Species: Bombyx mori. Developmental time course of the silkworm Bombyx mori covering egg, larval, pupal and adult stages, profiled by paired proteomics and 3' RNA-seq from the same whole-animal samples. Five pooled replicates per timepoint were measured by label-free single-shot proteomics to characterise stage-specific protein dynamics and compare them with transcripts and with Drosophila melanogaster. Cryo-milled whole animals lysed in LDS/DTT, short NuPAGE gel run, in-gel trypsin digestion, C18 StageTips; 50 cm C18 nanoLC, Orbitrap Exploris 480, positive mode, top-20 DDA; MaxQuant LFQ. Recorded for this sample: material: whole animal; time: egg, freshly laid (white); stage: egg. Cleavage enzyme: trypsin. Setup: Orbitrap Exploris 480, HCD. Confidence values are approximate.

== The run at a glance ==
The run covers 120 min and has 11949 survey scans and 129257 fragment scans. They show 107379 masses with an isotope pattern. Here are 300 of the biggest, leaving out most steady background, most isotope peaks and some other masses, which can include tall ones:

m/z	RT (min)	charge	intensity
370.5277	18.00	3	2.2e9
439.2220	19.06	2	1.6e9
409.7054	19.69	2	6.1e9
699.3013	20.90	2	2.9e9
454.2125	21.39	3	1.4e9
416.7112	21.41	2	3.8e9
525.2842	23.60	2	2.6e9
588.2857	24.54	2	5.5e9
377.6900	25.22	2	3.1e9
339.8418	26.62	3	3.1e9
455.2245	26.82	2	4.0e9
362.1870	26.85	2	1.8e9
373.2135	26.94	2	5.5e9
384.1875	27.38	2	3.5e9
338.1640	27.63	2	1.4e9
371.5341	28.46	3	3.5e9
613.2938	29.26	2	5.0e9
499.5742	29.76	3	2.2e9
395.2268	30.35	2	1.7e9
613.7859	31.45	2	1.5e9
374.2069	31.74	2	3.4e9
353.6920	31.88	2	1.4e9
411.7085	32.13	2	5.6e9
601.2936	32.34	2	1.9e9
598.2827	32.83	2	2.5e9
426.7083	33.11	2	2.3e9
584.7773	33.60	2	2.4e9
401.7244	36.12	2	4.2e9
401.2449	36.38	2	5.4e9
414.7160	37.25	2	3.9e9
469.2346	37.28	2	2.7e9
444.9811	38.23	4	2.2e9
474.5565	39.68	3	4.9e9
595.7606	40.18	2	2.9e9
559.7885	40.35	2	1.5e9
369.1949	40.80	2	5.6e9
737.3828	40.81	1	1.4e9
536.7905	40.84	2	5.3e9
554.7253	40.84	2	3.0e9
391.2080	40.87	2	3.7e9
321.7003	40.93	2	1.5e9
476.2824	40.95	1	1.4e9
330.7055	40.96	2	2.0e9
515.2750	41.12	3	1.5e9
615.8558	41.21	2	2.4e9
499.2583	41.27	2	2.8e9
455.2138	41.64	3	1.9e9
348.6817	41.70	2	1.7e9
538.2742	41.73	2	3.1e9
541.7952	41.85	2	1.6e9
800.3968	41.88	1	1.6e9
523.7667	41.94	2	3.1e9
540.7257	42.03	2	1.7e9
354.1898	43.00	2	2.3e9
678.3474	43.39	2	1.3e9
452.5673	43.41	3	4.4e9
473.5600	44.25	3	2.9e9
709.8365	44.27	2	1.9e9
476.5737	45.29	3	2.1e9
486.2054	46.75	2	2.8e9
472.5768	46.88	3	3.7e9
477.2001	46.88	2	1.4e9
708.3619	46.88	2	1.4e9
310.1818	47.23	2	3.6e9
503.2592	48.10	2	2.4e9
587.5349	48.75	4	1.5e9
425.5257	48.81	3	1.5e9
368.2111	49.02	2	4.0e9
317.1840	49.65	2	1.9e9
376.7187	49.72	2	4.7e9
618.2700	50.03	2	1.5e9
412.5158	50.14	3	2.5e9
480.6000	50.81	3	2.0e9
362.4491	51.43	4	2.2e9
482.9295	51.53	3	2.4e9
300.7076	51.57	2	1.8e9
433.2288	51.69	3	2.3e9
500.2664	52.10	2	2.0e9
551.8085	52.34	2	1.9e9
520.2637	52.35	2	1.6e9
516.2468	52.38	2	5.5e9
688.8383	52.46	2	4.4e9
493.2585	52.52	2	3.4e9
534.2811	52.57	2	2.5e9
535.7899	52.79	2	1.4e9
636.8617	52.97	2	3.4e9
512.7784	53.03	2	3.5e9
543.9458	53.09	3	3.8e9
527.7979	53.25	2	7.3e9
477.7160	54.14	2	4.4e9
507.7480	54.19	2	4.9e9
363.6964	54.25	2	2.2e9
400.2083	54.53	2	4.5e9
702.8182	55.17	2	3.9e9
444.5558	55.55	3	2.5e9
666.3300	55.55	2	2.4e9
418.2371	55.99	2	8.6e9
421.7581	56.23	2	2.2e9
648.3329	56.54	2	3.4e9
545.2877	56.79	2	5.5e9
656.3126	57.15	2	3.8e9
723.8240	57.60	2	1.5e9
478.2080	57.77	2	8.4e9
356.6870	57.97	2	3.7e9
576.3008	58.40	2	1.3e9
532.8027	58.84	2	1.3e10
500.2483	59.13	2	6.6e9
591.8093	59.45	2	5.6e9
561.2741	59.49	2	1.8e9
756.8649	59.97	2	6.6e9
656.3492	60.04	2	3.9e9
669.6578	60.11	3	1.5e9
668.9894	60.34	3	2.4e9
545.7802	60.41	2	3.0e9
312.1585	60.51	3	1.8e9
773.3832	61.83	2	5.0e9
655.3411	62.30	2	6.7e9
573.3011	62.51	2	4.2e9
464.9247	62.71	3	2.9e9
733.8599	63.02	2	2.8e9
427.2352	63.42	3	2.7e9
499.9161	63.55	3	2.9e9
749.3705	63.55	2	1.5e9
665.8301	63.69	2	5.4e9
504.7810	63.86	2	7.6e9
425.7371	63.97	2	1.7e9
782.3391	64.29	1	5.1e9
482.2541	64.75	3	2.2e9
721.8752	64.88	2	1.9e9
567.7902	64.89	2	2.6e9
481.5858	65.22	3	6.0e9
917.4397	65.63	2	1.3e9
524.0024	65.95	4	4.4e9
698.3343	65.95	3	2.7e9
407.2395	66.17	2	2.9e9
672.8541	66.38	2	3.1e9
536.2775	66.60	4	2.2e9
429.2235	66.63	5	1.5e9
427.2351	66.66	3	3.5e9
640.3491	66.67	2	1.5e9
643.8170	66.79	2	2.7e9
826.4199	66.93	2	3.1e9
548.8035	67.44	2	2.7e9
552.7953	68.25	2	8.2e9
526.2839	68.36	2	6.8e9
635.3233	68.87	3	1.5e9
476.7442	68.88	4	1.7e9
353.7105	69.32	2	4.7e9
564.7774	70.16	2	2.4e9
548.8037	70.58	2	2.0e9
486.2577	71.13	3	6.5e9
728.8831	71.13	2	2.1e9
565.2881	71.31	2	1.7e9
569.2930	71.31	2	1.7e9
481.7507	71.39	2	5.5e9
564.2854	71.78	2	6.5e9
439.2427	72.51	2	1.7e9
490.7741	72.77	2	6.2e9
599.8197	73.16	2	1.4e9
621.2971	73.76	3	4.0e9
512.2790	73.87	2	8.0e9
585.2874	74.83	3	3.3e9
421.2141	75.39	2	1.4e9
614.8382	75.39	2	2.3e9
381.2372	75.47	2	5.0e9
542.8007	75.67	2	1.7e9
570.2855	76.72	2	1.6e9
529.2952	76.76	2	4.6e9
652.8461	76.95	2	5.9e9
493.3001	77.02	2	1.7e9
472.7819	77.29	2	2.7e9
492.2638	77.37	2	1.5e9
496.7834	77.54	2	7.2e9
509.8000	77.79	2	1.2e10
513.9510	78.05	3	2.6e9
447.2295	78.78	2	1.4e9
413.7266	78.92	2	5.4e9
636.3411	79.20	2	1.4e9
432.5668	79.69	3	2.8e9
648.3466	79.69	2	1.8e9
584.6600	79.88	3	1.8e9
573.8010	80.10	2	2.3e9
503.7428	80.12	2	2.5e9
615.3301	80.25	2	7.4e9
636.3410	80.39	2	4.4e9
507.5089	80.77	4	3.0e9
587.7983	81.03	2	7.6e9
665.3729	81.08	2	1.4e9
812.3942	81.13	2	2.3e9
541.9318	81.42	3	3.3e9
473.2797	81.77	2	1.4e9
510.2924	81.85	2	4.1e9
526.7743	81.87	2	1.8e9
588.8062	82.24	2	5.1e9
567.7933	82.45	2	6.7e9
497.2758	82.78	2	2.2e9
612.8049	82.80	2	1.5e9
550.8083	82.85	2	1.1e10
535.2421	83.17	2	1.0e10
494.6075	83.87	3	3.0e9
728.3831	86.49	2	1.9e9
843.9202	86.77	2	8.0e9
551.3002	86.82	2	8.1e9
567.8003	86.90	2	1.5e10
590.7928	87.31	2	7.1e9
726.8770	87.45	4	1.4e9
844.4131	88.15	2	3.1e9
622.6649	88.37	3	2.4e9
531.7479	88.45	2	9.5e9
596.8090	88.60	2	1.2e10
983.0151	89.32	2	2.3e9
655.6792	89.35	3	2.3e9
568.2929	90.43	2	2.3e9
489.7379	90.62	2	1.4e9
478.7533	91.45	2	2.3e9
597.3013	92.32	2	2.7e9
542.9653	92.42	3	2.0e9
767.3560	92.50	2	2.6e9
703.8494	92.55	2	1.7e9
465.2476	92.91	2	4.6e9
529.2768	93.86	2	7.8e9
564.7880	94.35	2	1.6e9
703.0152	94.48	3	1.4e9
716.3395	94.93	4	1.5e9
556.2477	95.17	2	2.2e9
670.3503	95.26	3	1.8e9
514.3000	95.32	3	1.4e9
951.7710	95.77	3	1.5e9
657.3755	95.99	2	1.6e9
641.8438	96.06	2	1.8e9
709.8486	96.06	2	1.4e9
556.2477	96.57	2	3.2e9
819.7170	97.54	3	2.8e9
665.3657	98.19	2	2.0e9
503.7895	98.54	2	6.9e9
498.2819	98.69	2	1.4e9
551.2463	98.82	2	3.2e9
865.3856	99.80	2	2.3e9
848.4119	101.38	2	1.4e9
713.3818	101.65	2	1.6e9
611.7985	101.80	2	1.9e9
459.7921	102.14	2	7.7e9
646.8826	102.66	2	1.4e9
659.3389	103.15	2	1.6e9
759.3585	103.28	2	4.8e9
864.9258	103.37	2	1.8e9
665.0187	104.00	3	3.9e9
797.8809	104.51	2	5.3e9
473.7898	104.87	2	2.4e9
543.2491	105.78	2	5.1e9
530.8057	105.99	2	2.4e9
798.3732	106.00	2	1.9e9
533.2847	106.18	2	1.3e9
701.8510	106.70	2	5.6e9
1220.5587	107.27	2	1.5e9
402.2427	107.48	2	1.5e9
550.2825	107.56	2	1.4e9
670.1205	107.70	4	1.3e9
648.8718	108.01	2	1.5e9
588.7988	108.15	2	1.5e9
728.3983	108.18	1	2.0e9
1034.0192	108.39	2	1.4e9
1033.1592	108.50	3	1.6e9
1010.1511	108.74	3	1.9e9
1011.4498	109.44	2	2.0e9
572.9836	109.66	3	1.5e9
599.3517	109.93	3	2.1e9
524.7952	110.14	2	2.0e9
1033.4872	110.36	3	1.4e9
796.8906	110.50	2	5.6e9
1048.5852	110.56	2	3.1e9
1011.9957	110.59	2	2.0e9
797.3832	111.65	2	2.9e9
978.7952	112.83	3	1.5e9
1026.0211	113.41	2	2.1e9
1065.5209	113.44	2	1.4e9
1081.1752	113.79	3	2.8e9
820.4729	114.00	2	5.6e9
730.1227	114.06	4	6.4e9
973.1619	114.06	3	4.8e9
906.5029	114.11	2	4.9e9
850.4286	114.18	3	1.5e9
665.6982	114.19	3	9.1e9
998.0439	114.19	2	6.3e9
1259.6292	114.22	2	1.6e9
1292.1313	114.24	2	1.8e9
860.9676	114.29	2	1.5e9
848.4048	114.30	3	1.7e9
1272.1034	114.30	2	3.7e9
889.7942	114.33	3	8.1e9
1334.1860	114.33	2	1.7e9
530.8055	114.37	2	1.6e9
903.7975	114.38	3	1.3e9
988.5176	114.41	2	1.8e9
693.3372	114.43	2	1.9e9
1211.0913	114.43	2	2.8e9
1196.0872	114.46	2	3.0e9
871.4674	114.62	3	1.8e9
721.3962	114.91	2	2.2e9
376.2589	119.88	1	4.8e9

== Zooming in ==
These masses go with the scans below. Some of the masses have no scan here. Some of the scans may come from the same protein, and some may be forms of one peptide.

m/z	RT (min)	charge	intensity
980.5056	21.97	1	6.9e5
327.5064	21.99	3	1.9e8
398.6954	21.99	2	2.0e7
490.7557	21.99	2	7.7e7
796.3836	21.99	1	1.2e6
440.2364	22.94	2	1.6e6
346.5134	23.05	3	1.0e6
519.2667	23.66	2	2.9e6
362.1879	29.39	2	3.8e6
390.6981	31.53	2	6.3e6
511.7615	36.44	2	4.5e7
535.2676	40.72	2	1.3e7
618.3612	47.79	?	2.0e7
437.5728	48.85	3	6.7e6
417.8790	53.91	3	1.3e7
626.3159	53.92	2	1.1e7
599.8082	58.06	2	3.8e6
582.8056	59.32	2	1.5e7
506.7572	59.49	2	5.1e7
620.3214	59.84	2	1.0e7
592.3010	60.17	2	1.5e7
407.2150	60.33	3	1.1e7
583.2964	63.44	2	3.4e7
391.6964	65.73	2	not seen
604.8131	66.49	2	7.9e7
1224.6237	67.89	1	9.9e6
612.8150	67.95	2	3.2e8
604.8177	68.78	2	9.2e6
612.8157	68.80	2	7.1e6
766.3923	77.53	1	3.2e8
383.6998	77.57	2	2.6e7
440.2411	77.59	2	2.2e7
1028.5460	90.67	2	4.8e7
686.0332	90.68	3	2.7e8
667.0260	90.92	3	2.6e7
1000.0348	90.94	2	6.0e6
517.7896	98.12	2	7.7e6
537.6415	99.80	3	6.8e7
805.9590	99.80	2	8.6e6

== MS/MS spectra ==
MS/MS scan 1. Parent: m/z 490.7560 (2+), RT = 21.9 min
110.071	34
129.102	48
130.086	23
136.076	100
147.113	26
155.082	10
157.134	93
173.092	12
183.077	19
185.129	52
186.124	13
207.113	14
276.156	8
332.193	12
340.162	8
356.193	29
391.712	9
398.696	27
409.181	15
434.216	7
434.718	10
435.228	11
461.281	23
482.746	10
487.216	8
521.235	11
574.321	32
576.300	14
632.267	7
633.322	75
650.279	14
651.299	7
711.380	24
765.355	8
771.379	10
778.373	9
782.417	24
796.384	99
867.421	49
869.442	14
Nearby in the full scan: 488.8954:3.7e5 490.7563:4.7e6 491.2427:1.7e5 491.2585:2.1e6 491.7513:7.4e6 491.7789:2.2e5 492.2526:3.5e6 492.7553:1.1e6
Assignment: LAYGDGKEK
Probability: 99%
From: Low molecular mass lipoprotein 4 (LP4, Q00801) (or a close relative)
Peak labels:
* 129.10 = y1-H2O
* 130.09 = y1-NH3
* 136.08 = Y immonium
* 147.11 = y1
* 157.13 = a2
* 185.13 = b2
* 186.12 = internal-GK
* 276.16 = y2
* 398.70 = y7(2+)
* 434.22 = y8(2+)
* 576.30 = y5
* 633.32 = y6
* 778.37 = y7-H2O
* 796.38 = y7
* 867.42 = y8

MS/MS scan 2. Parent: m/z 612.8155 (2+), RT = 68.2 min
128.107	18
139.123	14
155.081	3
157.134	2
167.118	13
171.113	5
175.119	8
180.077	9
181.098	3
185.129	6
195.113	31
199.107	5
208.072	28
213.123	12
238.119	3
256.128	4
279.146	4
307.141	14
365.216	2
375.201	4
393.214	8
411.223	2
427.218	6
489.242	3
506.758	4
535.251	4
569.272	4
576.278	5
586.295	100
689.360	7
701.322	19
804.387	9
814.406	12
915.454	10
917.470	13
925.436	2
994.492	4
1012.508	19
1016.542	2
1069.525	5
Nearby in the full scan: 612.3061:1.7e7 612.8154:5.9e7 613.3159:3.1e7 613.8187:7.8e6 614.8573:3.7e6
Assignment: [Acetyl]-LGPTLDPANER
Probability: 85%
From: Low molecular mass lipoprotein 4 (LP4, Q00801) (or a close relative)
Peak labels:
* 128.11 = a1
* 155.08 = internal-GP
* 171.11 = internal-PT-CO
* 175.12 = y1
* 181.10 = internal-PT-H2O
* 185.13 = a2
* 195.11 = b2-H2O
* 199.11 = internal-PT
* 213.12 = b2
* 238.12 = internal-GPT-H2O
* 256.13 = internal-GPT
* 393.21 = b4-H2O
* 411.22 = b4
* 427.22 = internal-PTLD
* 489.24 = y4
* 506.76 = y9(2+)
* 569.27 = y5-NH3
* 586.30 = y5
* 701.32 = y6
* 814.41 = y7
* 915.45 = y8
* 994.49 = y9-H2O
* 1012.51 = y9
* 1069.53 = y10

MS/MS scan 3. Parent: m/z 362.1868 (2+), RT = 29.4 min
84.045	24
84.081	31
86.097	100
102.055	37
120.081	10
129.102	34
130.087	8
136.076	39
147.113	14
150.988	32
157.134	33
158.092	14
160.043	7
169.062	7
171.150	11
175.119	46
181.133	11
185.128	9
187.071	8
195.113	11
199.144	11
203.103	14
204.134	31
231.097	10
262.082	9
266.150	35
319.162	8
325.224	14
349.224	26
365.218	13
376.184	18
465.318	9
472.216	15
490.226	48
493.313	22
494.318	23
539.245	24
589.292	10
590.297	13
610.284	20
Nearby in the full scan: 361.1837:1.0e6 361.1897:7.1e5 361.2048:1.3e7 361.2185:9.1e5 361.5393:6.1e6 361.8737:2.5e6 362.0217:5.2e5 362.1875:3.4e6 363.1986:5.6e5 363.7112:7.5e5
Against scan 1, the neutral mass is about 257.14 Da lighter. Recurring here: scan 1's b2 and y1. Moved by the same mass: that scan's y5 to 319.16 (y3 here), y6 to 376.18 (y4 here), y7 to 539.25 (y5 here), y8 to 610.28 (y6 here).
Assignment: LAYGDGK
Probability: 75%
Also possible: IAYGDGK (prob. 20%)
Leucine and isoleucine cannot be told apart here.
From: Low molecular mass lipoprotein 4 (LP4, Q00801) (or a close relative)
Peak labels for the first candidate:
* 84.08 = K-NH3 immonium
* 86.10 = L/I immonium
* 129.10 = y1-H2O
* 130.09 = y1-NH3
* 136.08 = Y immonium
* 147.11 = y1
* 157.13 = a2
* 185.13 = b2
* 204.13 = y2
* 319.16 = y3
* 376.18 = y4
* 539.25 = y5
* 610.28 = y6
Probably co-isolated: KVPPAVEGER [z=3] - y1 175.12, b3 325.22, y4 490.23, b5 493.31, y5 589.29

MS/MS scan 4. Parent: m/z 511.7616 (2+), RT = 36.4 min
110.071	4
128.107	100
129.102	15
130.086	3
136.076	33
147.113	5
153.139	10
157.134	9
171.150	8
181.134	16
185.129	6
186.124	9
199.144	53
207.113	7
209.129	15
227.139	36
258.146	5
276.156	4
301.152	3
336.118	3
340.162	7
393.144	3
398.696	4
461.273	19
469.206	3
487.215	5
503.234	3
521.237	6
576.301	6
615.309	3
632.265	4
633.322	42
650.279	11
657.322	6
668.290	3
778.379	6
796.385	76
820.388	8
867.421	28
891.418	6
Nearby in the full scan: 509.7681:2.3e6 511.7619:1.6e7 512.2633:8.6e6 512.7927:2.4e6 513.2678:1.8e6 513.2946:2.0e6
Against scan 1, this peptide measures about 42.01 Da heavier. The peaks in common include scan 1's y1, y2, y5, y6, y7, y7(2+) and y8. Moved by the same mass: that scan's b2 to 227.14.
Assignment: [Acetyl]-LAYGDGKEK
Probability: 85%
From: Low molecular mass lipoprotein 4 (LP4, Q00801) (or a close relative)
Peak labels:
* 128.11 = a1
* 129.10 = y1-H2O
* 130.09 = y1-NH3
* 136.08 = Y immonium
* 147.11 = y1
* 186.12 = internal-GK
* 199.14 = a2
* 209.13 = b2-H2O
* 227.14 = b2
* 258.15 = y2-H2O
* 276.16 = y2
* 301.15 = internal-DGK
* 336.12 = internal-YGD
* 393.14 = internal-YGDG
* 398.70 = y7(2+)
* 461.27 = y4
* 576.30 = y5
* 615.31 = y6-H2O
* 633.32 = y6
* 778.38 = y7-H2O
* 796.39 = y7
* 867.42 = y8

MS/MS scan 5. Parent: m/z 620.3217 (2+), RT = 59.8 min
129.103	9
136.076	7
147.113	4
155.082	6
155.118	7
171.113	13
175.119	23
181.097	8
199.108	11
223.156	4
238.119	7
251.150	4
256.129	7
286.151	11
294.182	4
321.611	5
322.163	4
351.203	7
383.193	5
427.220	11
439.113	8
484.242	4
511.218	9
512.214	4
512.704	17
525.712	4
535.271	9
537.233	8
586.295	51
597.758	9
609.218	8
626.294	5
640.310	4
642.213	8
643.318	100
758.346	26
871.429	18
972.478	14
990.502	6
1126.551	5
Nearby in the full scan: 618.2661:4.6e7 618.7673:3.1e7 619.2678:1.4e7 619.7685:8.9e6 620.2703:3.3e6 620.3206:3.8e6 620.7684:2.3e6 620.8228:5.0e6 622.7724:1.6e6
Assignment: LGPTLDPANE[Carbamidomethyl]R
Probability: 60%
Also possible: LGPTLD[Carbamidomethyl]PANER (prob. 5%)
Localization is not certain.
From: Low molecular mass lipoprotein 4 (LP4, Q00801) (or a close relative), if the peptide is right
Peak labels for the first candidate:
* 155.08 = internal-GP
* 171.11 = b2
* 175.12 = y1
* 181.10 = internal-PT-H2O
* 199.11 = internal-PT
* 238.12 = internal-GPT-H2O
* 256.13 = internal-GPT
* 322.16 = y5(2+)
* 351.20 = b4-H2O
* 427.22 = internal-PTLD
* 535.27 = y9(2+)
* 626.29 = y5-NH3
* 643.32 = y5
* 758.35 = y6
* 871.43 = y7
* 972.48 = y8
* 1126.55 = y10

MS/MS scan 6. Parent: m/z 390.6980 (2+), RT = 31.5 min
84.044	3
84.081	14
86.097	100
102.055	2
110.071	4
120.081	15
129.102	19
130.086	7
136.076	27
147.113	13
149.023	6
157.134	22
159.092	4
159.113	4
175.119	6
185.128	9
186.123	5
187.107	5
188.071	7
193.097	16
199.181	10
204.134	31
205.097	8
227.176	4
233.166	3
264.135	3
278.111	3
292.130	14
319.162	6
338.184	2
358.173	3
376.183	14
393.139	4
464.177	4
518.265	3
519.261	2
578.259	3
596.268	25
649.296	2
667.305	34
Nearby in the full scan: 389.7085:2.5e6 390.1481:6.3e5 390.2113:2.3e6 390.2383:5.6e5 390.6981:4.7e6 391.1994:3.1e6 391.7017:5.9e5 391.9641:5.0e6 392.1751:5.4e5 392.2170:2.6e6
Assignment: no confident match

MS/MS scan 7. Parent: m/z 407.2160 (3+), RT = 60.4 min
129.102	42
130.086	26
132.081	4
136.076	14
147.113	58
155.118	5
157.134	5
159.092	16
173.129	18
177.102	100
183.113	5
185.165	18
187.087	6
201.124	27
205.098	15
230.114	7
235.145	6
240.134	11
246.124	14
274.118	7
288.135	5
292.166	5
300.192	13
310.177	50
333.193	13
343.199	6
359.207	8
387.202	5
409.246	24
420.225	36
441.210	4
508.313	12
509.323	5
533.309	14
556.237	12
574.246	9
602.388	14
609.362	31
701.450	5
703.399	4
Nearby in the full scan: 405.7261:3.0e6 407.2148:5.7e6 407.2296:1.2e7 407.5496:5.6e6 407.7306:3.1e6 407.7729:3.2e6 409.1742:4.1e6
Assignment: EKNSDLISWK
Probability: 99%
From: Low molecular mass lipoprotein 4 (LP4, Q00801) (or a close relative)
Peak labels:
* 129.10 = y1-H2O
* 130.09 = y1-NH3
* 147.11 = y1
* 159.09 = W immonium
* 230.11 = b4(2+)
* 240.13 = b2-H2O
* 333.19 = y2
* 387.20 = internal-ISW
* 420.23 = y3
* 441.21 = b4-H2O
* 533.31 = y4
* 556.24 = b5-H2O
* 574.25 = b5

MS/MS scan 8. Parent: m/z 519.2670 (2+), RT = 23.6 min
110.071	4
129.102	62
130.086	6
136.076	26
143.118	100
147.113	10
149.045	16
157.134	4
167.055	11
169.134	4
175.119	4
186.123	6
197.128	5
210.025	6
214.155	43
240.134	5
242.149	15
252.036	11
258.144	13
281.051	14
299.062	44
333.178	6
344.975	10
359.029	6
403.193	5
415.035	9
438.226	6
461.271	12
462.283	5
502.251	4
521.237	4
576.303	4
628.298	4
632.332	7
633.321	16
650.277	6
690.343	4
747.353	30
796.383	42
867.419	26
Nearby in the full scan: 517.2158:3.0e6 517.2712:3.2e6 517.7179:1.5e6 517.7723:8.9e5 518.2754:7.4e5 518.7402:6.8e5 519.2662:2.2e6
Assignment: no reliable match

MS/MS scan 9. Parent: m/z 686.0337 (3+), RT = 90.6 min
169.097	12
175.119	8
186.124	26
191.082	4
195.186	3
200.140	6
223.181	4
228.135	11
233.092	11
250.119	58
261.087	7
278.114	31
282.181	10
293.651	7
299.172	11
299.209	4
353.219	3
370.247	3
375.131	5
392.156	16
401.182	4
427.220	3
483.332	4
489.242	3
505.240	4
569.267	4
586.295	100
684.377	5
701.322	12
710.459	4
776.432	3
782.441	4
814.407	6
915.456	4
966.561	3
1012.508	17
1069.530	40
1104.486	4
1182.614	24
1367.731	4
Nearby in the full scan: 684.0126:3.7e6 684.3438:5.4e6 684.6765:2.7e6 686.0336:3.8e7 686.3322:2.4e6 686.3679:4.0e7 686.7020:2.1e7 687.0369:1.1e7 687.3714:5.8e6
Relative to scan 2, the neutral mass is about 831.46 Da heavier. Shared peaks include that scan's y1, y4, y5, y6, y7, y8, y9 and y10.
Assignment: NYNLALK[Carbamidomethyl]LGPTLDPANER
Probability: 90%
From: Low molecular mass lipoprotein 4 (LP4, Q00801) (or a close relative)
Peak labels:
* 169.10 = internal-PA
* 175.12 = y1
* 200.14 = internal-NL-CO
* 228.14 = internal-NL
* 250.12 = a2
* 261.09 = b2-NH3
* 278.11 = b2
* 293.65 = y5(2+)
* 299.17 = internal-NLA
* 299.21 = internal-LK[Carbamidomethyl]
* 370.25 = internal-ALK[Carbamidomethyl]
* 375.13 = b3-NH3
* 392.16 = b3
* 401.18 = y3-NH3
* 427.22 = internal-PTLD
* 483.33 = internal-LALK[Carbamidomethyl]
* 489.24 = y4
* 505.24 = b4
* 569.27 = y5-NH3
* 586.30 = y5
* 701.32 = y6
* 776.43 = y14(2+)
* 814.41 = y7
* 915.46 = y8
* 1012.51 = y9
* 1069.53 = y10
* 1182.61 = y11
* 1367.73 = y12

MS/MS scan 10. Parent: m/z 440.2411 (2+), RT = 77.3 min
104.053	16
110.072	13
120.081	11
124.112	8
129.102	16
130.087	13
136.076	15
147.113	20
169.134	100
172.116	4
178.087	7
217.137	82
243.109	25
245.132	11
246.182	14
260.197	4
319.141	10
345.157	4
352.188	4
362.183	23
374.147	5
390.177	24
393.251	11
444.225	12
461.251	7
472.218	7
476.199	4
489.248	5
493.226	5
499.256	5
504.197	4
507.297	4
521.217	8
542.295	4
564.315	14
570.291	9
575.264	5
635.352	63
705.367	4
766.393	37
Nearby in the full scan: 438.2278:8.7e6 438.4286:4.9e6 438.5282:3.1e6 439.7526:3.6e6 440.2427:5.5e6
Assignment: IMAGNFVK
Probability: 99%
From: Low molecular mass lipoprotein 4 (LP4, Q00801) (or a close relative)
Peak labels:
* 104.05 = M immonium
* 120.08 = F immonium
* 129.10 = y1-H2O
* 130.09 = y1-NH3
* 147.11 = y1
* 217.14 = a2
* 243.11 = internal-AGN
* 245.13 = b2
* 246.18 = y2
* 319.14 = internal-GNF
* 374.15 = internal-MAGN
* 390.18 = internal-AGNF
* 393.25 = y3
* 507.30 = y4
* 564.32 = y5
* 635.35 = y6
* 766.39 = y7

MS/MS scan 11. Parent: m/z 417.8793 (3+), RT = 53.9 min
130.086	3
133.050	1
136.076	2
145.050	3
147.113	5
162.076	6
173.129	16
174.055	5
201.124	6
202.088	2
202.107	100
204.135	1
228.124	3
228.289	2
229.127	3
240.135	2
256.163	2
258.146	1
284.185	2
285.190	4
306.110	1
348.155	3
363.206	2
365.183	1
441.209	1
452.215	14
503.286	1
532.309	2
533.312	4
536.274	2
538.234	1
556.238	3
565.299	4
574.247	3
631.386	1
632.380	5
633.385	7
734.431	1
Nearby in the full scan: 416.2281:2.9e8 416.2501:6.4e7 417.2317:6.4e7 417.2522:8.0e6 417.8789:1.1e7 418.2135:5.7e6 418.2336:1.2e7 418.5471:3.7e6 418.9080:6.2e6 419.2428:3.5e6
Relative to scan 7, this peptide measures about 31.99 Da heavier. Recurring here: that scan's b5 and y1. Moved by the same mass: scan 7's y2 to 365.18, y3 to 452.22, y4 to 565.30.
Assignment: EKNSDLISW[Dioxidation]K
Probability: 90%
From: Low molecular mass lipoprotein 4 (LP4, Q00801) (or a close relative)
Peak labels:
* 130.09 = y1-NH3
* 147.11 = y1
* 240.14 = b2-H2O
* 258.15 = b2
* 348.16 = y2-NH3
* 365.18 = y2
* 441.21 = b4-H2O
* 452.22 = y3
* 556.24 = b5-H2O
* 565.30 = y4
* 574.25 = b5

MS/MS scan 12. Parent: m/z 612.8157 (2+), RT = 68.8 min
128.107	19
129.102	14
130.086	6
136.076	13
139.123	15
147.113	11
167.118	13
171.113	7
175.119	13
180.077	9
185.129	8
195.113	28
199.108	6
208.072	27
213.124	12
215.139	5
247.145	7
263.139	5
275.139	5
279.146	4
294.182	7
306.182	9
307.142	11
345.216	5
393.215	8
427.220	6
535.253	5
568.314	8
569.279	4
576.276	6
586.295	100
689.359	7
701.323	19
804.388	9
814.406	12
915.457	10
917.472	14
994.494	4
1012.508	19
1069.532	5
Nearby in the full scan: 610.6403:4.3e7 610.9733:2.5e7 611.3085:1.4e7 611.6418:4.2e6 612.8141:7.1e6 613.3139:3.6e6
The same precursor as scan 2. The peaks in common include scan 2's b2, y1, y5, y6, y7, y8, y9 and y10.
Assignment: [Acetyl]-LGPTLDPANER
Probability: 85%
From: Low molecular mass lipoprotein 4 (LP4, Q00801) (or a close relative)
Peak labels:
* 128.11 = a1
* 171.11 = internal-PT-CO
* 175.12 = y1
* 185.13 = a2
* 195.11 = b2-H2O
* 199.11 = internal-PT
* 213.12 = b2
* 215.14 = internal-TL
* 393.22 = b4-H2O
* 427.22 = internal-PTLD
* 586.30 = y5
* 701.32 = y6
* 814.41 = y7
* 915.46 = y8
* 994.49 = y9-H2O
* 1012.51 = y9
* 1069.53 = y10

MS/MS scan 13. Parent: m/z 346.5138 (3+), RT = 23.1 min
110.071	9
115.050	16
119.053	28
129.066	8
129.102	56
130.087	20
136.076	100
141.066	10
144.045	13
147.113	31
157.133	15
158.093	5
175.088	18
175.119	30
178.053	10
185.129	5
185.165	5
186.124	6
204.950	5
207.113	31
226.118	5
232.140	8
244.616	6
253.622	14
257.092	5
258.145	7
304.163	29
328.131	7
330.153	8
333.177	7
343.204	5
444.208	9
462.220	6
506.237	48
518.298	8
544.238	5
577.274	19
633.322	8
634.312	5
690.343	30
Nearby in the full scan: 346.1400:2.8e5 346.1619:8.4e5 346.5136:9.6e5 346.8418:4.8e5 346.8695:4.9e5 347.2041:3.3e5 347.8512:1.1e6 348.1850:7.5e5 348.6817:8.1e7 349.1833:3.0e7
Compared with scan 1, the neutral mass is about 57.02 Da heavier. Shared peaks include scan 1's b2 and y1. Moved by the same mass: that scan's y5 to 633.32, y6 to 690.34.
Assignment: LAYGDGK[Carbamidomethyl]EK
Probability: 70%
Also possible: LAYGDGKE[Carbamidomethyl]K (prob. 5%)
Localization is not certain.
From: Low molecular mass lipoprotein 4 (LP4, Q00801) (or a close relative), if the peptide is right
Peak labels for the first candidate:
* 129.10 = y1-H2O
* 130.09 = y1-NH3
* 136.08 = Y immonium
* 147.11 = y1
* 157.13 = a2
* 185.13 = b2
* 258.15 = y2-H2O
* 518.30 = y4
* 633.32 = y5
* 690.34 = y6

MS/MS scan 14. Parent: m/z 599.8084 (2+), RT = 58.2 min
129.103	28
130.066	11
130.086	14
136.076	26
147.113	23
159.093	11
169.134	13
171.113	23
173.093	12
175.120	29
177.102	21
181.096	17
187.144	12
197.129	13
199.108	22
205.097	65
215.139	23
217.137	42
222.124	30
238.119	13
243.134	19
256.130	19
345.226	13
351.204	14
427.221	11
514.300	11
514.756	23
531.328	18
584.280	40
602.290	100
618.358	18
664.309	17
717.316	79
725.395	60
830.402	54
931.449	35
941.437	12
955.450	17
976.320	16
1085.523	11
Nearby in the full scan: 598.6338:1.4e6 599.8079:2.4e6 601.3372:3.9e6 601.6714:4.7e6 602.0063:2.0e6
Assignment: LGPTLDP[Oxidation]ANER
Probability: 70%
From: Low molecular mass lipoprotein 4 (LP4, Q00801) (or a close relative), if the peptide is right
Peak labels:
* 171.11 = b2
* 175.12 = y1
* 238.12 = internal-GPT-H2O
* 256.13 = internal-GPT
* 351.20 = b4-H2O
* 427.22 = internal-PTLD
* 514.76 = y9(2+)
* 584.28 = y5-H2O
* 602.29 = y5
* 717.32 = y6
* 830.40 = y7
* 931.45 = y8
* 1085.52 = y10

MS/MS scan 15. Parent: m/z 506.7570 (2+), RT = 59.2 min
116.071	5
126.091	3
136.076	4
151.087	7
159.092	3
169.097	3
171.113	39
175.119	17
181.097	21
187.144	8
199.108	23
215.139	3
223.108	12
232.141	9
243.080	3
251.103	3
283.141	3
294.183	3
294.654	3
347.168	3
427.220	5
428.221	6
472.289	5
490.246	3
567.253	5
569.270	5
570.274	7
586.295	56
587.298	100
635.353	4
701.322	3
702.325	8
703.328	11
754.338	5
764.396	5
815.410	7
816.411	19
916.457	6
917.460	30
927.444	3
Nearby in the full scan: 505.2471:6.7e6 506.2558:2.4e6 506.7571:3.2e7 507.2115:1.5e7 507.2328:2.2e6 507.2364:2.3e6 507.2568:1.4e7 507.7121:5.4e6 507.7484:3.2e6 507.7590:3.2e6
Relative to scan 9, the neutral mass is about 1043.58 Da lighter. Recurring here: scan 9's y1, y5 and y6.
Assignment: PTLDPANER
Probability: 98%
From: Low molecular mass lipoprotein 4 (LP4, Q00801) (or a close relative)
Peak labels:
* 171.11 = a2
* 175.12 = y1
* 181.10 = b2-H2O
* 199.11 = b2
* 283.14 = internal-PAN
* 294.18 = b3-H2O
* 427.22 = b4
* 569.27 = y5-NH3
* 586.30 = y5
* 701.32 = y6

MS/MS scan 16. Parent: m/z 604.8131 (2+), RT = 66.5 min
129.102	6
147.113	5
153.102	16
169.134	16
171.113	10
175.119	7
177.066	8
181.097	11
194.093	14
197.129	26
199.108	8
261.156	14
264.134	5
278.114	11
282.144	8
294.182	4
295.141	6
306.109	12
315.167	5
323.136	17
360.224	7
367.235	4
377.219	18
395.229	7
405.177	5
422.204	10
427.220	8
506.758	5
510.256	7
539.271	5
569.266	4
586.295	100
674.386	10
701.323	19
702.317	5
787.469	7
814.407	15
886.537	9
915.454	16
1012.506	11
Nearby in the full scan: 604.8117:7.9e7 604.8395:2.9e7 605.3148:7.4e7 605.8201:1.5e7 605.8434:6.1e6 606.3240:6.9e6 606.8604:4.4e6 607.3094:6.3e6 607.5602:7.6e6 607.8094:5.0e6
Compared with scan 2, this peptide measures about 16.00 Da lighter. Shared peaks include scan 2's y1, y5, y6, y7, y8, y9 and y9(2+).
Assignment: [Delta:H(2)C(2)]-LGPTLDPANER
Probability: 85%
From: Low molecular mass lipoprotein 4 (LP4, Q00801) (or a close relative)
Peak labels:
* 169.13 = a2
* 171.11 = internal-PT-CO
* 175.12 = y1
* 181.10 = internal-PT-H2O
* 197.13 = b2
* 199.11 = internal-PT
* 294.18 = b3
* 367.24 = a4
* 377.22 = b4-H2O
* 395.23 = b4
* 427.22 = internal-PTLD
* 506.76 = y9(2+)
* 569.27 = y5-NH3
* 586.30 = y5
* 701.32 = y6
* 814.41 = y7
* 915.45 = y8
* 1012.51 = y9

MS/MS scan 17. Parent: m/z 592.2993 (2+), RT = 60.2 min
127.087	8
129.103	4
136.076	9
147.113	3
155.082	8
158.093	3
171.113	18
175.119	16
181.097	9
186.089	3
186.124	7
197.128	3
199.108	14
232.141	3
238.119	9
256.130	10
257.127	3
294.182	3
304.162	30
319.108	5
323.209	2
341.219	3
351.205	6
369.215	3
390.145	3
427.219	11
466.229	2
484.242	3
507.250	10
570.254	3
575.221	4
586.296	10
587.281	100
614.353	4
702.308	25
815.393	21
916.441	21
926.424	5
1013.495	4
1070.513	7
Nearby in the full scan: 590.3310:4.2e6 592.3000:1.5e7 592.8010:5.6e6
Assignment: LGPTLDPAN[Deamidated]ER
Probability: 98%
From: Low molecular mass lipoprotein 4 (LP4, Q00801) (or a close relative)
Peak labels:
* 127.09 = internal-GP-CO
* 155.08 = internal-GP
* 158.09 = y1-NH3
* 171.11 = b2
* 175.12 = y1
* 181.10 = internal-PT-H2O
* 199.11 = internal-PT
* 238.12 = internal-GPT-H2O
* 256.13 = internal-GPT
* 304.16 = y2
* 341.22 = a4
* 351.21 = b4-H2O
* 369.22 = b4
* 427.22 = internal-PTLD
* 507.25 = y9(2+)
* 570.25 = y5-NH3
* 587.28 = y5
* 702.31 = y6
* 815.39 = y7
* 916.44 = y8
* 1013.50 = y9
* 1070.51 = y10

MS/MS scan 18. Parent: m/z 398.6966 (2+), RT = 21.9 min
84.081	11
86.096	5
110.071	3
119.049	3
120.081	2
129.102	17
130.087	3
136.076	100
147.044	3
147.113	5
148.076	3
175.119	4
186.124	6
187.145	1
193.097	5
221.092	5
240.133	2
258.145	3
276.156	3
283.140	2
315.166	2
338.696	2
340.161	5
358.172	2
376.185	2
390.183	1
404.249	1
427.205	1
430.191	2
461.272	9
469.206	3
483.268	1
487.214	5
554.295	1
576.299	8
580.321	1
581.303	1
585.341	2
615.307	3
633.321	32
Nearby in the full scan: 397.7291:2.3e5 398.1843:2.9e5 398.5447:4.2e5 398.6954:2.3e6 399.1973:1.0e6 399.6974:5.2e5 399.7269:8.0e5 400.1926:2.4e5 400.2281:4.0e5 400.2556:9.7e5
Against scan 1, this peptide measures about 184.12 Da lighter. The two peak together, so the shorter may have broken off the longer in the ion source. Shared peaks include scan 1's y1, y2, y5 and y6.
Assignment: YGDGKEK
Probability: 99%
From: Low molecular mass lipoprotein 4 (LP4, Q00801) (or a close relative)
Peak labels:
* 84.08 = K-NH3 immonium
* 129.10 = y1-H2O
* 130.09 = y1-NH3
* 136.08 = Y immonium
* 147.11 = y1
* 186.12 = internal-GK
* 193.10 = a2
* 221.09 = b2
* 258.15 = y2-H2O
* 276.16 = y2
* 315.17 = internal-GKE
* 358.17 = internal-GDGK
* 390.18 = precursor-NH3(2+)
* 404.25 = y3
* 430.19 = internal-DGKE
* 461.27 = y4
* 576.30 = y5
* 615.31 = y6-H2O
* 633.32 = y6

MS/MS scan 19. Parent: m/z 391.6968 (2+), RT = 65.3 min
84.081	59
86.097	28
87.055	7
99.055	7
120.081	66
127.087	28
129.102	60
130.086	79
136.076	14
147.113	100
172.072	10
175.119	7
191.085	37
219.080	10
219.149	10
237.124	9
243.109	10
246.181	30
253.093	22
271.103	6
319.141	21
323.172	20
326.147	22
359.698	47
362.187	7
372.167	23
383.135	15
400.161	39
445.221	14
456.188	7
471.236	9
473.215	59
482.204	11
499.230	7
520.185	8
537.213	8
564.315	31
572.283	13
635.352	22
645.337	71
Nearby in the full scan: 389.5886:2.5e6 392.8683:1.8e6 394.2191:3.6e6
Compared with scan 10, this peptide measures about 97.09 Da lighter. The peaks in common include scan 10's y1, y2, y5 and y6.
Assignment: M[Oxidation]AGNFVK
Probability: 98%
From: Low molecular mass lipoprotein 4 (LP4, Q00801) (or a close relative)
Peak labels:
* 84.08 = K-NH3 immonium
* 87.06 = N immonium
* 120.08 = F immonium
* 129.10 = y1-H2O
* 130.09 = y1-NH3
* 147.11 = y1
* 191.09 = a2
* 219.08 = b2
* 243.11 = internal-AGN
* 246.18 = y2
* 319.14 = internal-GNF
* 326.15 = b4-CH4SO
* 359.70 = precursor-CH4SO(2+)
* 473.22 = b5-CH4SO
* 520.19 = b5-NH3
* 537.21 = b5
* 564.32 = y5
* 572.28 = b6-CH4SO
* 635.35 = y6

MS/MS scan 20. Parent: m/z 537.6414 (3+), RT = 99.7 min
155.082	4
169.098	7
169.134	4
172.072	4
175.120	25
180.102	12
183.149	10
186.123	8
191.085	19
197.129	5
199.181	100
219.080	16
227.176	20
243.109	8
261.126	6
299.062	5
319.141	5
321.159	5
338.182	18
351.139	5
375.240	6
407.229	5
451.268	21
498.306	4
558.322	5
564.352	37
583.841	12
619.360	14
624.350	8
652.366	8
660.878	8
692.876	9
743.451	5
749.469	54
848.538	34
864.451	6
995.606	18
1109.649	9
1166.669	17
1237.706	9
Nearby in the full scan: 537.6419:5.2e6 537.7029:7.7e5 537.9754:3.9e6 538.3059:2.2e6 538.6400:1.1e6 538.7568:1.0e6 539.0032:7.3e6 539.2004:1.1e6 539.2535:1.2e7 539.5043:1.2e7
Assignment: LIM[Oxidation]AGNFVK[Carbamidomethyl]LIYR
Probability: 90%
From: Low molecular mass lipoprotein 4 (LP4, Q00801) (or a close relative)
Peak labels:
* 172.07 = internal-GN
* 175.12 = y1
* 191.09 = internal-M[Oxidation]A-CO
* 199.18 = a2
* 219.08 = internal-M[Oxidation]A
* 227.18 = b2
* 243.11 = internal-AGN
* 261.13 = internal-IM[Oxidation]
* 319.14 = internal-GNF
* 321.16 = y2-NH3
* 338.18 = y2
* 375.24 = y5(2+)
* 451.27 = y3
* 498.31 = y7(2+)
* 564.35 = y4
* 583.84 = y9(2+)
* 619.36 = y10(2+)
* 660.88 = y11-CH4SO(2+)
* 692.88 = y11(2+)
* 749.47 = y5
* 848.54 = y6
* 995.61 = y7
* 1109.65 = y8
* 1166.67 = y9
* 1237.71 = y10

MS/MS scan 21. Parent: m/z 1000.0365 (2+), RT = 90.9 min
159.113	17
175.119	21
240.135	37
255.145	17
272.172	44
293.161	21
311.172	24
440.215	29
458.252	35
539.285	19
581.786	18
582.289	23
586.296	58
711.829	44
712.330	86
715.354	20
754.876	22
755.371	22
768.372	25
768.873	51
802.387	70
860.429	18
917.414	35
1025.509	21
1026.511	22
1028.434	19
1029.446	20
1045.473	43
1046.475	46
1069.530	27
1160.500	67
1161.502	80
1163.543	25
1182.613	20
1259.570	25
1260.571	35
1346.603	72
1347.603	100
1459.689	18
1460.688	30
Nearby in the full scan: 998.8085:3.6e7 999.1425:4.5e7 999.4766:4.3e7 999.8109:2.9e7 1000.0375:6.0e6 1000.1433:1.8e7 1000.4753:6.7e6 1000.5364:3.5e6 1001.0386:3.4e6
Against scan 9, this peptide measures about 57.02 Da lighter. Shared peaks include scan 9's y1, y5, y10 and y11.
Assignment: NYNLALKLGPTLDPANER
Probability: 60%
From: Low molecular mass lipoprotein 4 (LP4, Q00801) (or a close relative), if the peptide is right
Peak labels:
* 175.12 = y1
* 586.30 = y5
* 1069.53 = y10
* 1182.61 = y11

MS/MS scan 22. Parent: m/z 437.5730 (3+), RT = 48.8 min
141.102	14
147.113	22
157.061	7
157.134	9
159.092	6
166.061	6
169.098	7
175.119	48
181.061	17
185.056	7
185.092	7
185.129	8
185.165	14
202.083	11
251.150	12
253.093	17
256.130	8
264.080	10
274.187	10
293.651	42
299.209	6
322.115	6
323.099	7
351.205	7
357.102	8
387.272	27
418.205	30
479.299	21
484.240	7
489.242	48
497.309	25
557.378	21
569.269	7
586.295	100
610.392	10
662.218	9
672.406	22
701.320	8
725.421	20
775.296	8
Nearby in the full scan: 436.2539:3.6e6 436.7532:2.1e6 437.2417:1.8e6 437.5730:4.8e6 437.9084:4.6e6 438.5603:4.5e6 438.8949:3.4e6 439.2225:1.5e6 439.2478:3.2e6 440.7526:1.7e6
Relative to scan 15, this peptide measures about 298.20 Da heavier. Shared peaks include that scan's y1, y5 and y6. Moved by the same mass: that scan's b2 to 497.31 (b5 here), b4 to 725.42 (b7 here).
Assignment: KLGPTLDPANER
Probability: 99%
From: Low molecular mass lipoprotein 4 (LP4, Q00801) (or a close relative)
Peak labels:
* 141.10 = b3-H2O(2+)
* 169.10 = internal-PA
* 175.12 = y1
* 256.13 = internal-GPT
* 293.65 = y5(2+)
* 299.21 = b3
* 418.21 = y3
* 479.30 = b5-H2O
* 489.24 = y4
* 497.31 = b5
* 569.27 = y5-NH3
* 586.30 = y5
* 610.39 = b6
* 701.32 = y6
* 725.42 = b7

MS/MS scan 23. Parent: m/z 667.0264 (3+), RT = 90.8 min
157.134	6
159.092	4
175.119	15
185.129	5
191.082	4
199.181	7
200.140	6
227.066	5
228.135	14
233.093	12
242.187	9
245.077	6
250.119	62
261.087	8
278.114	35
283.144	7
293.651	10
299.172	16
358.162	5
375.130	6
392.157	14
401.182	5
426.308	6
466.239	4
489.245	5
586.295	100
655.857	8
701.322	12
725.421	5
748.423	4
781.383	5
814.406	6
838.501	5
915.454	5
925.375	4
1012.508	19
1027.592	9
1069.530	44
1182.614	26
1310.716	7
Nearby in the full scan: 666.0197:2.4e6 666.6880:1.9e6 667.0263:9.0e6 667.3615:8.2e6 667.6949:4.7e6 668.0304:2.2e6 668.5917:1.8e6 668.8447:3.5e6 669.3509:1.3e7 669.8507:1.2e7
Relative to scan 9, this peptide measures about 57.02 Da lighter. Shared peaks include scan 9's y5, y5(2+), y6, y7, y8, y9, y10 and y11. Moved by the same mass: scan 9's y12 to 1310.72.
Assignment: NYNLALKLGPTLDPANER
Probability: 99%
From: Low molecular mass lipoprotein 4 (LP4, Q00801) (or a close relative)
Peak labels:
* 157.13 = internal-LA-CO
* 175.12 = y1
* 185.13 = internal-LA
* 200.14 = internal-NL-CO
* 228.14 = internal-NL
* 242.19 = internal-LK
* 250.12 = a2
* 261.09 = b2-NH3
* 278.11 = b2
* 293.65 = y5(2+)
* 299.17 = internal-NLA
* 375.13 = b3-NH3
* 392.16 = b3
* 401.18 = y3-NH3
* 426.31 = internal-LALK
* 489.25 = y4
* 586.30 = y5
* 655.86 = y12(2+)
* 701.32 = y6
* 814.41 = y7
* 915.45 = y8
* 1012.51 = y9
* 1069.53 = y10
* 1182.61 = y11
* 1310.72 = y12

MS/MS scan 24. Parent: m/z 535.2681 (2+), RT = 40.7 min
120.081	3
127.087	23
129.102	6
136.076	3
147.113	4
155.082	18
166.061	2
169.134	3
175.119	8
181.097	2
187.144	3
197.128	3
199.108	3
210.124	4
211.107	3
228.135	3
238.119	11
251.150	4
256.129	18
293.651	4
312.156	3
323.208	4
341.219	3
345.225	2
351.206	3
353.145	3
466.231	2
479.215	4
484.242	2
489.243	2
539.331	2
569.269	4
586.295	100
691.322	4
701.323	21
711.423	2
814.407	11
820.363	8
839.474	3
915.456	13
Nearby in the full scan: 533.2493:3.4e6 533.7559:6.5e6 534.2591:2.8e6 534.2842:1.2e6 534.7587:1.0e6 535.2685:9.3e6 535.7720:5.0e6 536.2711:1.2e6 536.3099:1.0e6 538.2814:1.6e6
Compared with scan 15, the neutral mass is about 57.02 Da heavier. Recurring here: scan 15's y1, y5 and y6. Moved by the same mass: scan 15's b2 to 256.13 (b3 here), b4 to 484.24 (b5 here).
Assignment: GPTLDPANER
Probability: 99%
From: Low molecular mass lipoprotein 4 (LP4, Q00801) (or a close relative)
Peak labels:
* 127.09 = a2
* 155.08 = b2
* 175.12 = y1
* 181.10 = internal-PT-H2O
* 199.11 = internal-PT
* 228.14 = a3
* 238.12 = b3-H2O
* 256.13 = b3
* 293.65 = y5(2+)
* 351.21 = b4-H2O
* 466.23 = b5-H2O
* 484.24 = b5
* 489.24 = y4
* 569.27 = y5-NH3
* 586.30 = y5
* 701.32 = y6
* 814.41 = y7
* 915.46 = y8

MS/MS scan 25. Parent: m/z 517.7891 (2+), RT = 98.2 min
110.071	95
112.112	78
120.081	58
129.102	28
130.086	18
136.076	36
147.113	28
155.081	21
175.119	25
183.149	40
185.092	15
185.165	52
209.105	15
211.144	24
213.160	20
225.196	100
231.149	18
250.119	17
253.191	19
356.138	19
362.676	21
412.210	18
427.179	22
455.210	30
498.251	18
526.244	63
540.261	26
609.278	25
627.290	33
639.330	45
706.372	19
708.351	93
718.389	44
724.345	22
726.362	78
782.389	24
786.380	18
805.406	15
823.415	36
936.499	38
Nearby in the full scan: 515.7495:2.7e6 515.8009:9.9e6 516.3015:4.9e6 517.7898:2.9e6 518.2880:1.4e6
Assignment: unidentified

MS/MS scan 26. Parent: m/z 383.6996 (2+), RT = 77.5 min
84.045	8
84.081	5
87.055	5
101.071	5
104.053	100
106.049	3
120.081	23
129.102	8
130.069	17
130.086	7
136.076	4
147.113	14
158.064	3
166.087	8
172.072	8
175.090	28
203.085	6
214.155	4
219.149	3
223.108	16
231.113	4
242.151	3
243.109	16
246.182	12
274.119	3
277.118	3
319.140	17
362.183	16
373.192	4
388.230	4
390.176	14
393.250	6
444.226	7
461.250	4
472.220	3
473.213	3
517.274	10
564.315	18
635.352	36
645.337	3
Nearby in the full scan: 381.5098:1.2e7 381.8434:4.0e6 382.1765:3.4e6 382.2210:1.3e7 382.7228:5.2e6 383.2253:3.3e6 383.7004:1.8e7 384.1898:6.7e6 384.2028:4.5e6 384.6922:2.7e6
Compared with scan 19, the neutral mass is about 15.99 Da lighter. Recurring here: that scan's y1, y2, y5 and y6. Moved by the same mass: that scan's b2 to 203.09.
Assignment: MAGNFVK
Probability: 98%
From: Low molecular mass lipoprotein 4 (LP4, Q00801) (or a close relative)
Peak labels:
* 84.08 = K-NH3 immonium
* 87.06 = N immonium
* 104.05 = M immonium
* 120.08 = F immonium
* 129.10 = y1-H2O
* 130.09 = y1-NH3
* 147.11 = y1
* 172.07 = internal-GN
* 175.09 = a2
* 203.09 = b2
* 243.11 = internal-AGN
* 246.18 = y2
* 319.14 = internal-GNF
* 390.18 = internal-AGNF
* 393.25 = y3
* 564.32 = y5
* 635.35 = y6

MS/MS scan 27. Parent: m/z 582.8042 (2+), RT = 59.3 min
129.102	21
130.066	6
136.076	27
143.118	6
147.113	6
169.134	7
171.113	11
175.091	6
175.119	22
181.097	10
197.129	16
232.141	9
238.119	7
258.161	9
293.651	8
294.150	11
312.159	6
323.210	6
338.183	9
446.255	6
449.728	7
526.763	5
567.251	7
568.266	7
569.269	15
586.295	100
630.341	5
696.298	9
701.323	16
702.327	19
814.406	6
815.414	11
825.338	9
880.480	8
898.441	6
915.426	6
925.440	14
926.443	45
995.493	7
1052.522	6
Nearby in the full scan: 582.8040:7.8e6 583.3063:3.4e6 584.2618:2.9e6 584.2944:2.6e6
Compared with scan 16, the neutral mass is about 44.02 Da lighter. Shared peaks include that scan's y1, y5, y6 and y7.
Assignment: LGPT[Dehydrated]LDPANER
Probability: 85%
From: Low molecular mass lipoprotein 4 (LP4, Q00801) (or a close relative)
Peak labels:
* 143.12 = a2
* 171.11 = b2
* 175.12 = y1
* 238.12 = internal-GPT[Dehydrated]
* 293.65 = y5(2+)
* 312.16 = internal-T[Dehydrated]LD
* 569.27 = y5-NH3
* 586.30 = y5
* 701.32 = y6
* 814.41 = y7

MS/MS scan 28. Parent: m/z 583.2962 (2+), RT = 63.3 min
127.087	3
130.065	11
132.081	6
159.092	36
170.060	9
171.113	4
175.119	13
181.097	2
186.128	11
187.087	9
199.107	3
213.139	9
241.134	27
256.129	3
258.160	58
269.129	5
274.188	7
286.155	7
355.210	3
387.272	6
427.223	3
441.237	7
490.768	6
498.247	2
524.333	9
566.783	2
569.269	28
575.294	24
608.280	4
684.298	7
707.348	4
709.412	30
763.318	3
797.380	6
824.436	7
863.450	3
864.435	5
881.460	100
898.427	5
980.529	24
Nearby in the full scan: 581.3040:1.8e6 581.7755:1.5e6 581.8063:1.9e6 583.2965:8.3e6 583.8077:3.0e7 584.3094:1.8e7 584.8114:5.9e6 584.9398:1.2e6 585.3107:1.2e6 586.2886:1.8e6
Assignment: LGPTLDPAN[Ammonia-loss]ER
Probability: 35%
From: Low molecular mass lipoprotein 4 (LP4, Q00801) (or a close relative), if the peptide is right
Peak labels:
* 171.11 = b2
* 175.12 = y1
* 286.16 = y2-H2O
* 498.25 = y9(2+)
* 569.27 = y5
* 684.30 = y6
* 797.38 = y7
* 898.43 = y8

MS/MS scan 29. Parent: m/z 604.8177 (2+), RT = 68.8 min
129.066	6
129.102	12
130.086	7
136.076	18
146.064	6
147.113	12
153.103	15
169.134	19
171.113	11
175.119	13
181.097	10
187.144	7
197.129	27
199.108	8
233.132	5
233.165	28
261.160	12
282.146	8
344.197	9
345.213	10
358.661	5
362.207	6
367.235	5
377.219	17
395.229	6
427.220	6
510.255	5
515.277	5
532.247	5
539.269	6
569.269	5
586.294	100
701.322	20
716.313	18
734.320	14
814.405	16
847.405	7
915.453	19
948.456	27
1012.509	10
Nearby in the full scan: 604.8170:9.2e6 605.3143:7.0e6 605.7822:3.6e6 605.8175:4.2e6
The same precursor as scan 16, but 2 min later. The peaks in common include that scan's b2, b4, y1, y5, y6, y7, y8 and y9.
Assignment: [Delta:H(2)C(2)]-LGPTLDPANER
Probability: 85%
From: Low molecular mass lipoprotein 4 (LP4, Q00801) (or a close relative)
Peak labels:
* 169.13 = a2
* 171.11 = internal-PT-CO
* 175.12 = y1
* 181.10 = internal-PT-H2O
* 197.13 = b2
* 199.11 = internal-PT
* 367.24 = a4
* 377.22 = b4-H2O
* 395.23 = b4
* 427.22 = internal-PTLD
* 569.27 = y5-NH3
* 586.29 = y5
* 701.32 = y6
* 814.41 = y7
* 915.45 = y8
* 1012.51 = y9

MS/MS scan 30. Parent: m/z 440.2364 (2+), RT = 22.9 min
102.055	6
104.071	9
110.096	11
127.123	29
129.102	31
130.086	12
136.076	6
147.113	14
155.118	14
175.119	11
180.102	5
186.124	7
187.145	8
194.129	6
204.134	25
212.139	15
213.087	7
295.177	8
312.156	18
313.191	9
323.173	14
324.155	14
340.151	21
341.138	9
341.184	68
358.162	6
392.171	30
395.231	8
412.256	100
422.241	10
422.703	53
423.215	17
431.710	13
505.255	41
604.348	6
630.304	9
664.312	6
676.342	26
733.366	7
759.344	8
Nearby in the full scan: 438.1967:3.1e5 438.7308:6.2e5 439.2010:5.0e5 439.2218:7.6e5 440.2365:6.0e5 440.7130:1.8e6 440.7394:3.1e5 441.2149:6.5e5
Assignment: RLAYGDGK
Probability: 35%
Also possible: RIAYGDGK (prob. 10%)
Leucine and isoleucine cannot be told apart here.
From: Low molecular mass lipoprotein 4 (LP4, Q00801) (or a close relative), if the peptide is right
Peak labels for the first candidate:
* 129.10 = y1-H2O
* 130.09 = y1-NH3
* 136.08 = Y immonium
* 147.11 = y1
* 186.12 = y2-H2O
* 204.13 = y2
* 676.34 = b6
* 733.37 = b7

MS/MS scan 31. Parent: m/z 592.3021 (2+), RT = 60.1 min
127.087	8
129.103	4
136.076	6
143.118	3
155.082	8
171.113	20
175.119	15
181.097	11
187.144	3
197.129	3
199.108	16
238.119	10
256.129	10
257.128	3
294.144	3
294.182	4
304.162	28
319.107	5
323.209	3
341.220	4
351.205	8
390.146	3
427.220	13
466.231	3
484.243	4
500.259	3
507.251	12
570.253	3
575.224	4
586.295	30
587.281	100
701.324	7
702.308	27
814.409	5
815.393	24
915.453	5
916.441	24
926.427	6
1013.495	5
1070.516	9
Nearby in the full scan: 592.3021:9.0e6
The same precursor as scan 17 and at about the same time. The peaks in common include scan 17's y2, y5, y6, y7, y8, y9, y9(2+) and y10.
Assignment: LGPTLDPAN[Deamidated]ER
Probability: 98%
From: Low molecular mass lipoprotein 4 (LP4, Q00801) (or a close relative)
Peak labels:
* 127.09 = internal-GP-CO
* 143.12 = a2
* 155.08 = internal-GP
* 171.11 = b2
* 175.12 = y1
* 181.10 = internal-PT-H2O
* 199.11 = internal-PT
* 238.12 = internal-GPT-H2O
* 256.13 = internal-GPT
* 294.14 = y5(2+)
* 304.16 = y2
* 351.21 = b4-H2O
* 427.22 = internal-PTLD
* 507.25 = y9(2+)
* 570.25 = y5-NH3
* 587.28 = y5
* 702.31 = y6
* 815.39 = y7
* 916.44 = y8
* 1013.50 = y9
* 1070.52 = y10

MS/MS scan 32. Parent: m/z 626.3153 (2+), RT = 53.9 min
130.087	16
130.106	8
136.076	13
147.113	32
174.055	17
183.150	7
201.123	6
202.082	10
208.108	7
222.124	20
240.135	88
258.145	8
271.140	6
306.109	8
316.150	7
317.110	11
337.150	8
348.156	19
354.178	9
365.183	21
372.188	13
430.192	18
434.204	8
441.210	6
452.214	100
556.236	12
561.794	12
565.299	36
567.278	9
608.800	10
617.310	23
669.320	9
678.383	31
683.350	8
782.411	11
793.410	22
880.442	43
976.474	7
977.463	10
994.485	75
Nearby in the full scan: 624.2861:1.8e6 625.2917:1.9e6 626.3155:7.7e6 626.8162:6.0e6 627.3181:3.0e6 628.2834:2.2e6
The same neutral mass as scan 11, at another charge and at about the same time. Recurring here: that scan's b2, y1, y2, y3 and y4.
Assignment: EKNSDLISW[Dioxidation]K
Probability: 90%
From: Low molecular mass lipoprotein 4 (LP4, Q00801) (or a close relative)
Peak labels:
* 130.09 = y1-NH3
* 147.11 = y1
* 201.12 = internal-IS
* 202.08 = internal-NS
* 240.14 = b2-H2O
* 258.15 = b2
* 306.11 = internal-SW[Dioxidation]
* 316.15 = internal-SDL
* 317.11 = internal-NSD
* 348.16 = y2-NH3
* 354.18 = b3-H2O
* 365.18 = y2
* 372.19 = b3
* 430.19 = internal-NSDL
* 434.20 = y3-H2O
* 441.21 = b4-H2O
* 452.21 = y3
* 556.24 = b5-H2O
* 561.79 = y9(2+)
* 565.30 = y4
* 617.31 = precursor-H2O(2+)
* 669.32 = b6-H2O
* 678.38 = y5
* 782.41 = b7-H2O
* 793.41 = y6
* 880.44 = y7
* 976.47 = y8-H2O
* 977.46 = y8-NH3
* 994.49 = y8

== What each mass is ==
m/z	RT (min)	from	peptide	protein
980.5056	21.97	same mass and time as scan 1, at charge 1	LAYGDGKEK	LP4 (or a close relative)
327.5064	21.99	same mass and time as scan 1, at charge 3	LAYGDGKEK	LP4 (or a close relative)
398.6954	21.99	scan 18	YGDGKEK	LP4 (or a close relative)
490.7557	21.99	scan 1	LAYGDGKEK	LP4 (or a close relative)
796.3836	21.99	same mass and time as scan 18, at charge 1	YGDGKEK	LP4 (or a close relative)
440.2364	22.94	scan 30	RLAYGDGK (only a guess)	LP4 (or a close relative), if the peptide is right
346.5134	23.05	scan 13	LAYGDGK[Carbamidomethyl]EK (uncertain)	LP4 (or a close relative), if the peptide is right
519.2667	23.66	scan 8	not assigned	-
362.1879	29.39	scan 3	LAYGDGK (I or L uncertain)	LP4 (or a close relative)
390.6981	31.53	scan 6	not assigned	-
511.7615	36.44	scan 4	[Acetyl]-LAYGDGKEK	LP4 (or a close relative)
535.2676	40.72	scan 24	GPTLDPANER	LP4 (or a close relative)
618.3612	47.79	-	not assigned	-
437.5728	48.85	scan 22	KLGPTLDPANER	LP4 (or a close relative)
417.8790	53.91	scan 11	EKNSDLISW[Dioxidation]K	LP4 (or a close relative)
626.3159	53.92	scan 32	EKNSDLISW[Dioxidation]K	LP4 (or a close relative)
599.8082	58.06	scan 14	LGPTLDP[Oxidation]ANER (uncertain)	LP4 (or a close relative), if the peptide is right
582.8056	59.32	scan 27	LGPT[Dehydrated]LDPANER	LP4 (or a close relative)
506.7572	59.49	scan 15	PTLDPANER	LP4 (or a close relative)
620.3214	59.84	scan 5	LGPTLDPANE[Carbamidomethyl]R (uncertain)	LP4 (or a close relative), if the peptide is right
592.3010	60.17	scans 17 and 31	LGPTLDPAN[Deamidated]ER	LP4 (or a close relative)
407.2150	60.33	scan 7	EKNSDLISWK	LP4 (or a close relative)
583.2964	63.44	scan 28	LGPTLDPAN[Ammonia-loss]ER (only a guess)	LP4 (or a close relative), if the peptide is right
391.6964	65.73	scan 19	M[Oxidation]AGNFVK	LP4 (or a close relative)
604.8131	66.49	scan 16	[Delta:H(2)C(2)]-LGPTLDPANER	LP4 (or a close relative)
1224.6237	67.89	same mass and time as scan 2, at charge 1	[Acetyl]-LGPTLDPANER	LP4 (or a close relative)
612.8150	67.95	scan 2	[Acetyl]-LGPTLDPANER	LP4 (or a close relative)
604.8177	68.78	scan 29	[Delta:H(2)C(2)]-LGPTLDPANER	LP4 (or a close relative)
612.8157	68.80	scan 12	[Acetyl]-LGPTLDPANER	LP4 (or a close relative)
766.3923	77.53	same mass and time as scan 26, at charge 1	MAGNFVK	LP4 (or a close relative)
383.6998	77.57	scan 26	MAGNFVK	LP4 (or a close relative)
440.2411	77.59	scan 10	IMAGNFVK	LP4 (or a close relative)
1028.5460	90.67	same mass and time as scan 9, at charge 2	NYNLALK[Carbamidomethyl]LGPTLDPANER	LP4 (or a close relative)
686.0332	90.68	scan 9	NYNLALK[Carbamidomethyl]LGPTLDPANER	LP4 (or a close relative)
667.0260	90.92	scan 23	NYNLALKLGPTLDPANER	LP4 (or a close relative)
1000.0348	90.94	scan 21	NYNLALKLGPTLDPANER (uncertain)	LP4 (or a close relative), if the peptide is right
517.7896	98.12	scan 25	not assigned	-
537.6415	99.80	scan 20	LIM[Oxidation]AGNFVK[Carbamidomethyl]LIYR	LP4 (or a close relative)
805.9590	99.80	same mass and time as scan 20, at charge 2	LIM[Oxidation]AGNFVK[Carbamidomethyl]LIYR	LP4 (or a close relative)

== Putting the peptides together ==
- Scans 1, 2, 3, 4, 7, 9, 10, 11, 12, 15, 16, 17, 18, 19, 20, 22, 23, 24, 26, 27, 29, 31 and 32: 12 peptides of Low molecular mass lipoprotein 4 (LP4, Q00801). These scans cover residues 106-153 of its 263 residues. Each could also come from a close relative. Scans 5, 13, 14, 21, 28 and 30 may belong here too.